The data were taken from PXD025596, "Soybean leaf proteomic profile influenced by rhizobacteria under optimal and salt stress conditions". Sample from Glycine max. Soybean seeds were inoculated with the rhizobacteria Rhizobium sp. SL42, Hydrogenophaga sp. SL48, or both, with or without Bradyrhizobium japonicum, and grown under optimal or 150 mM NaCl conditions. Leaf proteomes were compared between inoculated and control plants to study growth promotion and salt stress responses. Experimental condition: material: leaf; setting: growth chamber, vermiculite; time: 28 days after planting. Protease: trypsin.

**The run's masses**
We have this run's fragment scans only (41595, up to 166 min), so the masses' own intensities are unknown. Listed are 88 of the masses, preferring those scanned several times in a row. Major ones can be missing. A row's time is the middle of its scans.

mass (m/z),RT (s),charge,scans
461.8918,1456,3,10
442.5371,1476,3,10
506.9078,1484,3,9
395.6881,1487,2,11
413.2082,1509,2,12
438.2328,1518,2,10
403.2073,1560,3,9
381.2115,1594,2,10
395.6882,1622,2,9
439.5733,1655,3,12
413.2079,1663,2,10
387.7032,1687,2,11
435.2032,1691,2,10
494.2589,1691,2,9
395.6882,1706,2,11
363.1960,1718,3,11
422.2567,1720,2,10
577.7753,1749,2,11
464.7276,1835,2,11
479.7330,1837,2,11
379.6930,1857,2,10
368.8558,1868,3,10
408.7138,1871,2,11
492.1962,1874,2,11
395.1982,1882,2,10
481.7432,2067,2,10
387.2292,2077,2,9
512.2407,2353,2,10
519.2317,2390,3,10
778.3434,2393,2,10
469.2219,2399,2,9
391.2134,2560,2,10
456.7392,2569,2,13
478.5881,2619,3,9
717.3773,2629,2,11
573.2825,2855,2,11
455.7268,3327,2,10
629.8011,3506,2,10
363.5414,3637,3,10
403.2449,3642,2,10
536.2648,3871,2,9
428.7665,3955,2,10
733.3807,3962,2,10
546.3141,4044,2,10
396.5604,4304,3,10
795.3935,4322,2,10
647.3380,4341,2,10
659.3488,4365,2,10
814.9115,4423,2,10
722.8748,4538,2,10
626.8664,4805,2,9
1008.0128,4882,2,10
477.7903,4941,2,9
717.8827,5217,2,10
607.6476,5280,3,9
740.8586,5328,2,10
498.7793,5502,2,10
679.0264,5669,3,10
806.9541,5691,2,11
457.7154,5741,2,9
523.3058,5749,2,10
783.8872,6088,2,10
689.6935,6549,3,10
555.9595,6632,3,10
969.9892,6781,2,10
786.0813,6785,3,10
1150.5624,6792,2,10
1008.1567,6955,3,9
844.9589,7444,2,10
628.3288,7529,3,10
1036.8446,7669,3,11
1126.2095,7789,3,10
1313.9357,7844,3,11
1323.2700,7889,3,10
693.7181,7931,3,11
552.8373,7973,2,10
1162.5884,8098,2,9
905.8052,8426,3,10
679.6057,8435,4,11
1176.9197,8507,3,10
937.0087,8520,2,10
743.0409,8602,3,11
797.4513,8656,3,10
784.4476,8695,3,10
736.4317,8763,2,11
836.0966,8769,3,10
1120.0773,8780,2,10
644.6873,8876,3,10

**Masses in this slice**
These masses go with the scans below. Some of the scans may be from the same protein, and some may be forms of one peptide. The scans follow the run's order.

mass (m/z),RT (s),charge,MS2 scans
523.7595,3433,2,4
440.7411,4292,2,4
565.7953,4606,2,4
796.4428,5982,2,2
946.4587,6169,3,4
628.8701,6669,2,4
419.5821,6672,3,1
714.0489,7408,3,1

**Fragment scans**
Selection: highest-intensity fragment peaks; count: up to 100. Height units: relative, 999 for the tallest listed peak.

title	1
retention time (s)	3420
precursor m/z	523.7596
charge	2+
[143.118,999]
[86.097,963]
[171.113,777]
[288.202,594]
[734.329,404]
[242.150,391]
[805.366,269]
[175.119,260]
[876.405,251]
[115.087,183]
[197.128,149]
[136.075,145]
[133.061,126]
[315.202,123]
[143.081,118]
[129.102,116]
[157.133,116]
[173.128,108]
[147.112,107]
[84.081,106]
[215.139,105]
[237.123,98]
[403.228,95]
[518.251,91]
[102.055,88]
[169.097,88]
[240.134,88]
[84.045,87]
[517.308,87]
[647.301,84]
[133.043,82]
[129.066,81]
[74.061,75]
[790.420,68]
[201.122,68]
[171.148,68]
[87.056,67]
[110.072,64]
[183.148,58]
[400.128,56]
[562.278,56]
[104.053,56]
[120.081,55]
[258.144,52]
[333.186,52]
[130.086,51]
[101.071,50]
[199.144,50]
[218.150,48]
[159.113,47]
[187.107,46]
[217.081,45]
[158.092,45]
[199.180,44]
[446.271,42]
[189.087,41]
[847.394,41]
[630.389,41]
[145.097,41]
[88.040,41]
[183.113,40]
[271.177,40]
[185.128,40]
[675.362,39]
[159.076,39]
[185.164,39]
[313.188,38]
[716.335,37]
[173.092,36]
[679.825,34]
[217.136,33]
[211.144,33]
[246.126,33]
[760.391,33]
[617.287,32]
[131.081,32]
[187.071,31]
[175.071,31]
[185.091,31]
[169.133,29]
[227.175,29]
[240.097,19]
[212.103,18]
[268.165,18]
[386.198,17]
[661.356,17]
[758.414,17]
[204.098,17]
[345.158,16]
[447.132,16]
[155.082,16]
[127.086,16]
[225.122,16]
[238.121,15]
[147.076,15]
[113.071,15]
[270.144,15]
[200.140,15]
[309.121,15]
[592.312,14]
Annotated peaks: 84.045: E-H2O immonium | 86.097: L/I immonium | 88.040: D immonium | 102.055: E immonium | 115.087: int. AA-CO | 131.081: int. AS-CO | 143.081: int. AA | 143.118: a2 | 157.133: int. LA-CO | 158.092: y1-NH3 | 159.076: int. AS | 171.113: b2 | 175.119: y1 | 185.128: int. LA | 189.087: int. SE-CO | 217.081: int. SE | 242.150: b3 | 271.177: y2-NH3 | 288.202: y2 | 313.188: b4 | 386.198: y3-NH3 | 403.228: y3 | 447.132: int. SEDD | 518.251: y4 | 647.301: y5 | 734.329: y6 | 805.366: y7 | 876.405: y8
ID: GLAASEDDLR
Reliability: very high, 99%
Probable second peptide in the scan: EQC[Carbamidomethyl]LALGTR (2+), giving 333.186: y3 | 446.271: y4 | 517.308: y5 | 630.389: y6 | 790.420: y7

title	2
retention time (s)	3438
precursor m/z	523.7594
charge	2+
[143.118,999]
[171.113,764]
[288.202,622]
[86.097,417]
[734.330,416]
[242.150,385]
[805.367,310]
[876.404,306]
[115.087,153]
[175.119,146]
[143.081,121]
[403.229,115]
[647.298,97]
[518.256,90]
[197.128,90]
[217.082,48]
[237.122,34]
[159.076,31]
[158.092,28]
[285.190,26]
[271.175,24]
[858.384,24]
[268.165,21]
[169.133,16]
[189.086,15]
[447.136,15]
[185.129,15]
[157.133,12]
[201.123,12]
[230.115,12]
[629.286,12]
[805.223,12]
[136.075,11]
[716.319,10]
Same precursor as scan 1 and at about the same time. The peaks in common include that scan's y1, y2, y3, y4, y5, y6, y7 and y8.
Annotated peaks: 86.097: L/I immonium | 115.087: int. AA-CO | 143.081: int. AA | 143.118: a2 | 157.133: int. LA-CO | 158.092: y1-NH3 | 159.076: int. AS | 171.113: b2 | 175.119: y1 | 185.129: int. LA | 189.086: int. SE-CO | 217.082: int. SE | 230.115: int. AAS | 242.150: b3 | 271.175: y2-NH3 | 288.202: y2 | 403.229: y3 | 447.136: int. SEDD | 518.256: y4 | 629.286: y5-H2O | 647.298: y5 | 716.319: y6-H2O | 734.330: y6 | 805.367: y7 | 876.404: y8
ID: GLAASEDDLR
Reliability: very high, 99%

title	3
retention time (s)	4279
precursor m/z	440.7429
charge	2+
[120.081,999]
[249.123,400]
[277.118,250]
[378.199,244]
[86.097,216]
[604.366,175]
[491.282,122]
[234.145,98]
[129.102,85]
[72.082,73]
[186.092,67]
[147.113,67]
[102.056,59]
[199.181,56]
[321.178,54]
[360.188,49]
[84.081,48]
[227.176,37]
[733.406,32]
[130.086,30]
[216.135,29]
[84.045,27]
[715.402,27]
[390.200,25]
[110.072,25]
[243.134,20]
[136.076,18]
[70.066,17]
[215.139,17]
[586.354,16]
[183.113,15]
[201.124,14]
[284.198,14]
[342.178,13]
Annotated peaks: 84.045: E-H2O immonium | 84.081: K-NH3 immonium | 86.097: L/I immonium | 102.056: E immonium | 120.081: F immonium | 129.102: y1-H2O | 130.086: y1-NH3 | 147.113: y1 | 199.181: int. LI-CO | 215.139: int. EL-CO | 216.135: y2-H2O | 227.176: int. LI | 234.145: y2 | 243.134: int. EL | 249.123: a2 | 277.118: b2 | 284.198: int. LIG | 321.178: y3 | 360.188: y4-H2O | 378.199: y4 | 390.200: b3 | 491.282: y5 | 586.354: y6-H2O | 604.366: y6 | 715.402: y7-H2O | 733.406: y7
ID: FELIGSSK
Reliability: very high, 99%

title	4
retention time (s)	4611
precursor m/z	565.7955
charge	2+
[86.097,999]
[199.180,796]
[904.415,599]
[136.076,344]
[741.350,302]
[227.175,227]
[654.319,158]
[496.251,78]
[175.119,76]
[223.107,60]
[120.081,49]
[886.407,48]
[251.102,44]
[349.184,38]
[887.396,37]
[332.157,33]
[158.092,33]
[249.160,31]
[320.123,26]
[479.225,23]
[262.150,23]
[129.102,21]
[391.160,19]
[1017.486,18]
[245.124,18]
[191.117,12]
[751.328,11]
Annotated peaks: 86.097: L/I immonium | 120.081: F immonium | 136.076: Y immonium | 158.092: y1-NH3 | 175.119: y1 | 199.180: a2 | 223.107: int. YS-CO | 227.175: b2 | 245.124: y2-NH3 | 251.102: int. YS | 262.150: y2 | 332.157: y3-NH3 | 349.184: y3 | 479.225: y4-NH3 | 496.251: y4 | 654.319: y6 | 741.350: y7 | 886.407: y8-H2O | 904.415: y8
ID: LIYSSAFSSR
Reliability: very high, 99%

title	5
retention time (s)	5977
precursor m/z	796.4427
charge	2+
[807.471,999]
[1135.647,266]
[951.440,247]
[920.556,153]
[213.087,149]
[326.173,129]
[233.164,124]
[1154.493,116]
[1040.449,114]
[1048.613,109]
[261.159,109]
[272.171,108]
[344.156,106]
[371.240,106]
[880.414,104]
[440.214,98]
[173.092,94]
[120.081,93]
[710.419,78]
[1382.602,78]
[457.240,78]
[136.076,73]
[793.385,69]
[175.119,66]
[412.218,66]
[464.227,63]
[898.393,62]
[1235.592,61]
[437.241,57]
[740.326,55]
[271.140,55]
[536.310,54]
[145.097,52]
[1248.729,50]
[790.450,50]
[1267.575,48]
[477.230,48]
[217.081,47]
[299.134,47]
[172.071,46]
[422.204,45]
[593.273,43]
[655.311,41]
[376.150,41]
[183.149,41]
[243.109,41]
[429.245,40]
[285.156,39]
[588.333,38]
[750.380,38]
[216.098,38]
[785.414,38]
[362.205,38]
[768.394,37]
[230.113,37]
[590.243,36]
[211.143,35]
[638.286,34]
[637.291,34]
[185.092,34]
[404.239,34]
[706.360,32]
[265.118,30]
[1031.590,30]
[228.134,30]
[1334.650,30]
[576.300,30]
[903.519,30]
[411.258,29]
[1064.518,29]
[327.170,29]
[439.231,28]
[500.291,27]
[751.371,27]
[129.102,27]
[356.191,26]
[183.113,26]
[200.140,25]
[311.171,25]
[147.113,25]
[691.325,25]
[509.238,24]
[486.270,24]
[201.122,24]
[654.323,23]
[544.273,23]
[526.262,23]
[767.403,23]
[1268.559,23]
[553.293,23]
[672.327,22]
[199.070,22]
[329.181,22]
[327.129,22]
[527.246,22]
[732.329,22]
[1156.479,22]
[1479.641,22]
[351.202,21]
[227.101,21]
Annotated peaks: 145.097: a2 | 172.071: int. GN | 173.092: b2 | 175.119: y1 | 183.113: int. LS-H2O | 183.149: int. LP-CO | 200.140: int. NL-CO | 201.122: int. LS | 211.143: int. LP | 216.098: int. SQ | 228.134: int. NL | 230.113: b3 | 243.109: int. AGN | 272.171: y2 | 285.156: int. GNL | 311.171: int. LSQ-H2O | 326.173: int. EVP | 327.129: b4-NH3 | 329.181: int. LSQ | 344.156: b4 | 356.191: int. AGNL | 371.240: y3 | 404.239: y7(2+) | 429.245: a5 | 437.241: int. PPLE | 439.231: b5-H2O | 440.214: b5-NH3 | 457.240: b5 | 526.262: b6-H2O | 527.246: b6-NH3 | 536.310: int. PPLEV | 544.273: b6 | 654.323: b7-H2O | 672.327: b7 | 710.419: y6 | 767.403: b8-H2O | 768.394: b8-NH3 | 785.414: b8 | 790.450: y7-NH3 | 807.471: y7 | 920.556: y8 | 1031.590: y9-NH3 | 1048.613: y9 | 1135.647: y10 | 1248.729: y11
ID: TAGNLSQLPPLEVPR
Reliability: very high, 99%

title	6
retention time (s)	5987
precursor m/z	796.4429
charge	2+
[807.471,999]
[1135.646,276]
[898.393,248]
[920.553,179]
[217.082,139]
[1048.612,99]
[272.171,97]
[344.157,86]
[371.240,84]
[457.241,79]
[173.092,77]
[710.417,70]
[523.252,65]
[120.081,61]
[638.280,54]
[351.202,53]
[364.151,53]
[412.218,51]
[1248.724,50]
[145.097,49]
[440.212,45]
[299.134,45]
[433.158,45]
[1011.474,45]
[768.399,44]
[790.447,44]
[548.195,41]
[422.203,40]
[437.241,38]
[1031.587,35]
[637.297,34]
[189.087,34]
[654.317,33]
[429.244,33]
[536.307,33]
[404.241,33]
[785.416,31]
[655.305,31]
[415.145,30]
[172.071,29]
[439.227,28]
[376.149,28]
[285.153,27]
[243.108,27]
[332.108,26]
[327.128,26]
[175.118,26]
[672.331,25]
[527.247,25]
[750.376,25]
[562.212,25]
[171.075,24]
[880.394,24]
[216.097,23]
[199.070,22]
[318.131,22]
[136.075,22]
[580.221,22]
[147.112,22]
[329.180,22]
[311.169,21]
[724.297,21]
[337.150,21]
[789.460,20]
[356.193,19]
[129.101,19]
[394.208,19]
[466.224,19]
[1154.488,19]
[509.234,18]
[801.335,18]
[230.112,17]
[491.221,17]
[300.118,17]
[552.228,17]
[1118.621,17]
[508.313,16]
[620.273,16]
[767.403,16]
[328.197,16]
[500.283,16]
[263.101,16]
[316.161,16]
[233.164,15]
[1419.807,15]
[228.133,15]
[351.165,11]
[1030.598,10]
The same precursor as scan 5 and at about the same time. Recurring here: scan 5's y3, y6, y7, y7(2+), y8, y9, y10 and y11.
Annotated peaks: 145.097: a2 | 172.071: int. GN | 173.092: b2 | 175.118: y1 | 216.097: int. SQ | 228.133: int. NL | 230.112: b3 | 243.108: int. AGN | 272.171: y2 | 285.153: int. GNL | 311.169: int. LSQ-H2O | 316.161: a4 | 327.128: b4-NH3 | 329.180: int. LSQ | 344.157: b4 | 356.193: int. AGNL | 371.240: y3 | 404.241: y7(2+) | 429.244: a5 | 437.241: int. PPLE | 439.227: b5-H2O | 440.212: b5-NH3 | 457.241: b5 | 500.283: y4 | 527.247: b6-NH3 | 536.307: int. PPLEV | 654.317: b7-H2O | 655.305: b7-NH3 | 672.331: b7 | 710.417: y6 | 767.403: b8-H2O | 785.416: b8 | 789.460: y7-H2O | 790.447: y7-NH3 | 807.471: y7 | 920.553: y8 | 1030.598: y9-H2O | 1031.587: y9-NH3 | 1048.612: y9 | 1118.621: y10-NH3 | 1135.646: y10 | 1248.724: y11 | 1419.807: y13
ID: TAGNLSQLPPLEVPR
Reliability: very high, 99%

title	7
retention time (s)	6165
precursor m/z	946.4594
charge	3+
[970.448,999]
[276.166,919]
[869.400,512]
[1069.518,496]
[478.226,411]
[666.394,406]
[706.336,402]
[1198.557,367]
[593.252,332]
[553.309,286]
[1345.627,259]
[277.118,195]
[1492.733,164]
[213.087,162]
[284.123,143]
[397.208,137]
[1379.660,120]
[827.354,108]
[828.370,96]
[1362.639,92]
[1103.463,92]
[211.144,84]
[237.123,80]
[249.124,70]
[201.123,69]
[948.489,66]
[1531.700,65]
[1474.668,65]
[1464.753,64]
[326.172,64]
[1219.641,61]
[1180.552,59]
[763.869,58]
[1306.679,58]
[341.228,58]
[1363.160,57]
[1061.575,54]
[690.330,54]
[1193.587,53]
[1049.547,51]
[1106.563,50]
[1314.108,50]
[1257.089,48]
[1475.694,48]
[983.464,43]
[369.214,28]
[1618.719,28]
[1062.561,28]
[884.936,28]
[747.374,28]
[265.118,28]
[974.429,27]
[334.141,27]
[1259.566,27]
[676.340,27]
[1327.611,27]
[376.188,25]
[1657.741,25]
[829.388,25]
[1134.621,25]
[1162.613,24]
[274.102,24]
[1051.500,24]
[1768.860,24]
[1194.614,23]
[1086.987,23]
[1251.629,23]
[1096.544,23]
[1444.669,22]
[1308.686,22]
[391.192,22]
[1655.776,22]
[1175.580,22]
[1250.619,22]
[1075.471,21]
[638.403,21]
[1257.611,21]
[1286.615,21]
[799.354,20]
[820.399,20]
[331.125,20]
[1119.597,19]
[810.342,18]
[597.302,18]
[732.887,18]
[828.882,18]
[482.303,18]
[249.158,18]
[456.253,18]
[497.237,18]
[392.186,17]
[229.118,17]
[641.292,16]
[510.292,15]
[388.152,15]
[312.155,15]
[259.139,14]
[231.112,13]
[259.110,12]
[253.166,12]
Annotated peaks: 201.123: int. VT | 211.144: b2 | 213.087: int. PD | 229.118: int. EV | 237.123: int. TY-CO | 249.124: int. EF-CO | 259.110: int. EF-H2O | 259.139: y2-NH3 | 265.118: int. TY | 274.102: int. SGE | 276.166: y2 | 277.118: int. EF | 284.123: int. PDA | 326.172: b3 | 331.125: int. GSGE | 334.141: int. GEF | 341.228: int. ALR | 369.214: a4 | 376.188: int. FEV | 391.192: y3 | 397.208: b4 | 456.253: int. DALR | 478.226: y4 | 497.237: int. PPSNT | 510.292: b5 | 553.309: int. PDALR | 593.252: y5 | 666.394: b6 | 706.336: y6 | 820.399: b16(2+) | 869.400: y7 | 884.936: b17(2+) | 970.448: y8 | 1051.500: y9-H2O | 1061.575: b10 | 1069.518: y9 | 1134.621: a11 | 1162.613: b11 | 1198.557: y10 | 1219.641: b12 | 1306.679: b13 | 1314.108: y24(2+) | 1327.611: y11-H2O | 1345.627: y11 | 1362.639: y25(2+) | 1474.668: y12 | 1492.733: b15 | 1531.700: y13 | 1618.719: y14 | 1657.741: y15-H2O | 1768.860: b17
ID: IPDALRPPSNTGSGEFEVTYLDSDTR
Reliability: very high, 99%

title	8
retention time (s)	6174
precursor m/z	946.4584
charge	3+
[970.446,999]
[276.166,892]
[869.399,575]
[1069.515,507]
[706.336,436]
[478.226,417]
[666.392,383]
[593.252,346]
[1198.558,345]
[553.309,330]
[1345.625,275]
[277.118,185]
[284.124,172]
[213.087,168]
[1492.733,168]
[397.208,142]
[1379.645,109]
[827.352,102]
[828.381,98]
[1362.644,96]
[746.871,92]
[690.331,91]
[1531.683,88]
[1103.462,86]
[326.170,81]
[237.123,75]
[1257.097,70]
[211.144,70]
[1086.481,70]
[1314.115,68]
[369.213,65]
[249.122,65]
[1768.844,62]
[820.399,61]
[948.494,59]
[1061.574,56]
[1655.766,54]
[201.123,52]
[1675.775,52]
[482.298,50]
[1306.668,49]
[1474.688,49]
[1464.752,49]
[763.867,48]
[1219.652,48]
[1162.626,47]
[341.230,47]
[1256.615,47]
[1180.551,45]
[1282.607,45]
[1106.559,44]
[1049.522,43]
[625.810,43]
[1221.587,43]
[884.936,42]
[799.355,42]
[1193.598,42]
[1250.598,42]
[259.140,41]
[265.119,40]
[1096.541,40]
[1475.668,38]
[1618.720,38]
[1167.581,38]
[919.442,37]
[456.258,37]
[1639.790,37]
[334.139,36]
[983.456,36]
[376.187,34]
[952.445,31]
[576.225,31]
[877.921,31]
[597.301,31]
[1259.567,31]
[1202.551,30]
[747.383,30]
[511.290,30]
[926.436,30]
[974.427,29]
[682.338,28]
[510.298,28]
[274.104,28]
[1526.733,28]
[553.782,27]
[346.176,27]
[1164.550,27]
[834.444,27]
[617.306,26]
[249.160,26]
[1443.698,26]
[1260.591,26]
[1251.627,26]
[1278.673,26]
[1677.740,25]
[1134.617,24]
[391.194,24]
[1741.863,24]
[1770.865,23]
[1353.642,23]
The same precursor as scan 7 and at about the same time. The peaks in common include scan 7's y8, y9, y10, y11, y13, y14, y24(2+) and y25(2+).
Annotated peaks: 201.123: int. VT | 211.144: b2 | 213.087: int. PD | 237.123: int. TY-CO | 249.122: int. EF-CO | 259.140: y2-NH3 | 265.119: int. TY | 274.104: int. SGE | 276.166: y2 | 277.118: int. EF | 284.124: int. PDA | 326.170: b3 | 334.139: int. GEF | 341.230: int. ALR | 369.213: a4 | 376.187: int. FEV | 391.194: y3 | 397.208: b4 | 456.258: int. DALR | 478.226: y4 | 482.298: a5 | 510.298: b5 | 553.309: int. PDALR | 576.225: y5-NH3 | 593.252: y5 | 666.392: b6 | 706.336: y6 | 746.871: b15(2+) | 820.399: b16(2+) | 869.399: y7 | 884.936: b17(2+) | 952.445: y8-H2O | 970.446: y8 | 1061.574: b10 | 1069.515: y9 | 1086.481: y20(2+) | 1162.626: b11 | 1164.550: y21(2+) | 1198.558: y10 | 1219.652: b12 | 1256.615: y23(2+) | 1278.673: a13 | 1306.668: b13 | 1314.115: y24(2+) | 1345.625: y11 | 1353.642: y25-H2O(2+) | 1362.644: y25(2+) | 1464.752: a15 | 1492.733: b15 | 1531.683: y13 | 1618.720: y14 | 1639.790: b16 | 1768.844: b17
ID: IPDALRPPSNTGSGEFEVTYLDSDTR
Reliability: very high, 99%

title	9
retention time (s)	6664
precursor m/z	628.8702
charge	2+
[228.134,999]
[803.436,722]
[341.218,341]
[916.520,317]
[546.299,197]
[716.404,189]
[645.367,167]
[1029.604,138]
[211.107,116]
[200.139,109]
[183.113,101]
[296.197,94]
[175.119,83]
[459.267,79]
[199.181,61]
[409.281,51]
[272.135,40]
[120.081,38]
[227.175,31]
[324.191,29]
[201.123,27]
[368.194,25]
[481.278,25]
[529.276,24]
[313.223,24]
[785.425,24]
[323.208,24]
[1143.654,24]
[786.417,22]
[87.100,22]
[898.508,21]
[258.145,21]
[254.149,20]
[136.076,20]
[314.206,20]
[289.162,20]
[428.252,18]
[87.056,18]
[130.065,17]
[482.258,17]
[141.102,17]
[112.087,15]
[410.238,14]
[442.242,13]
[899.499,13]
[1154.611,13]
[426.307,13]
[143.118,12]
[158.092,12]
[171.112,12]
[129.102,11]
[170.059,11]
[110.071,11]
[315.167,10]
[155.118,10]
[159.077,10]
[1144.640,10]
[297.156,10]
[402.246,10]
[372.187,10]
Annotated peaks: 87.056: N immonium | 112.087: R-NH3 immonium | 143.118: int. AV-CO | 158.092: y1-NH3 | 159.077: int. SA | 171.112: int. AV | 175.119: y1 | 183.113: int. LS-H2O | 199.181: int. LL-CO | 200.139: a2 | 201.123: int. LS | 211.107: b2-NH3 | 227.175: int. LL | 228.134: b2 | 258.145: int. SAV | 272.135: y2-NH3 | 289.162: y2 | 296.197: int. LLS-H2O | 313.223: a3 | 314.206: int. LLS | 315.167: int. AVSG | 323.208: b3-H2O | 324.191: b3-NH3 | 341.218: b3 | 372.187: int. SGLN | 402.246: y3 | 428.252: int. NLLS | 442.242: y4-NH3 | 459.267: y4 | 529.276: y5-NH3 | 546.299: y5 | 645.367: y6 | 716.404: y7 | 785.425: y8-H2O | 786.417: y8-NH3 | 803.436: y8 | 898.508: y9-H2O | 899.499: y9-NH3 | 916.520: y9 | 1029.604: y10 | 1143.654: y11
ID: LNLLSAVSGLNR
Reliability: very high, 99%

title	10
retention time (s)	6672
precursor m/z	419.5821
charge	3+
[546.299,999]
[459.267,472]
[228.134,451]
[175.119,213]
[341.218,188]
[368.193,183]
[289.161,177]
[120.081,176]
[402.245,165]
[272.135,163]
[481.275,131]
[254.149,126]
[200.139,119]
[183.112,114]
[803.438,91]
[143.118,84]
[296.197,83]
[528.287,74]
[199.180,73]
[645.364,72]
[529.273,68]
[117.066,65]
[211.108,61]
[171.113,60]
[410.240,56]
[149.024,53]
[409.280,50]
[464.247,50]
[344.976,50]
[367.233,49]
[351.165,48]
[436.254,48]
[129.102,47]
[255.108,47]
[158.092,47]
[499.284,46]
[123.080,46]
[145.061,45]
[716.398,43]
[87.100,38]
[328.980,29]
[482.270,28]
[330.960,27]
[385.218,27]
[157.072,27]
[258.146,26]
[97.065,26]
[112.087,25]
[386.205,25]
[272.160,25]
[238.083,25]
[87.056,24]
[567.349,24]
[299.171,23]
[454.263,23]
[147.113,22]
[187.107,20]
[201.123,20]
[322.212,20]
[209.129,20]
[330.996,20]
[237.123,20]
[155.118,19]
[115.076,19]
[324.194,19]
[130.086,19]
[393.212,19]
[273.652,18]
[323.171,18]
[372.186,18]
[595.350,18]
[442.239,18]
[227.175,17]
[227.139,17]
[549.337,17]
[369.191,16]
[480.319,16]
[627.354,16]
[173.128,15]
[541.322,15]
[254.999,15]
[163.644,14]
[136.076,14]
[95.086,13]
Same neutral mass as scan 9, at another charge and at about the same time. The peaks in common include that scan's y1, y2, y3, y4, y5, y6, y7 and y8.
Annotated peaks: 87.056: N immonium | 112.087: R-NH3 immonium | 117.066: int. SG-CO | 143.118: int. AV-CO | 145.061: int. SG | 158.092: y1-NH3 | 171.113: int. AV | 173.128: int. LS-CO | 175.119: y1 | 183.112: int. LS-H2O | 187.107: int. VS | 199.180: int. LL-CO | 200.139: a2 | 201.123: int. LS | 211.108: b2-NH3 | 227.175: int. LL | 228.134: b2 | 254.149: int. LSA-H2O | 258.146: int. SAV | 272.135: y2-NH3 | 272.160: int. LSA | 273.652: y5(2+) | 289.161: y2 | 324.194: b3-NH3 | 341.218: b3 | 372.186: int. SGLN | 385.218: y3-NH3 | 393.212: y8-H2O(2+) | 402.245: y3 | 442.239: y4-NH3 | 459.267: y4 | 528.287: y5-H2O | 529.273: y5-NH3 | 546.299: y5 | 595.350: b6-NH3 | 627.354: y6-H2O | 645.364: y6 | 716.398: y7 | 803.438: y8
ID: LNLLSAVSGLNR
Reliability: very high, 99%

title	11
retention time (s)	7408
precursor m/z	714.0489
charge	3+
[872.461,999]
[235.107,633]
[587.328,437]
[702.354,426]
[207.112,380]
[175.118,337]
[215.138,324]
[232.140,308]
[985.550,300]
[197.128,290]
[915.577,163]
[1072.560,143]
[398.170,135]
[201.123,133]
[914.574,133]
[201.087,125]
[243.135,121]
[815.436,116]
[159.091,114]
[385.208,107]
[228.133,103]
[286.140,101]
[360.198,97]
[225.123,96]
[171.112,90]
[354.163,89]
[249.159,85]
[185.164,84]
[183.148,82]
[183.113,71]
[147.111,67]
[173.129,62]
Annotated peaks: 171.112: int. GL | 173.129: int. LS-CO | 175.118: y1 | 183.113: int. LS-H2O | 201.087: int. EA | 201.123: int. LS | 215.138: a2 | 225.123: b2-H2O | 228.133: int. NL | 232.140: y2 | 243.135: b2 | 286.140: int. GLD | 354.163: b3-H2O | 360.198: y3 | 385.208: int. LEAA | 587.328: y5 | 702.354: y6 | 815.436: y7 | 872.461: y8 | 985.550: y9 | 1072.560: y10
ID: ELEAAGGLVDLSLGLDNLQGR
Reliability: very high, 99%

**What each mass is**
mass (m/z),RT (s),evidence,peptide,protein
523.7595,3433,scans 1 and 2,GLAASEDDLR,HrBP1
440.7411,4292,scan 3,FELIGSSK,HrBP1
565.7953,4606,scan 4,LIYSSAFSSR,HrBP1
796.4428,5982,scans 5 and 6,TAGNLSQLPPLEVPR,HrBP1
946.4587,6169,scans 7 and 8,IPDALRPPSNTGSGEFEVTYLDSDTR,HrBP1
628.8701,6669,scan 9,LNLLSAVSGLNR,HrBP1
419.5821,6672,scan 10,LNLLSAVSGLNR,HrBP1
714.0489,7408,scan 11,ELEAAGGLVDLSLGLDNLQGR,HrBP1

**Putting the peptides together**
- Scans 1, 2, 3, 4, 5, 6, 7, 8, 9, 10 and 11: 7 peptides of Harpin binding protein 1 (HrBP1, Q5QJB6). These scans cover residues 70-91, 99-119, 122-131, 191-198 and 210-250 of its 265 residues.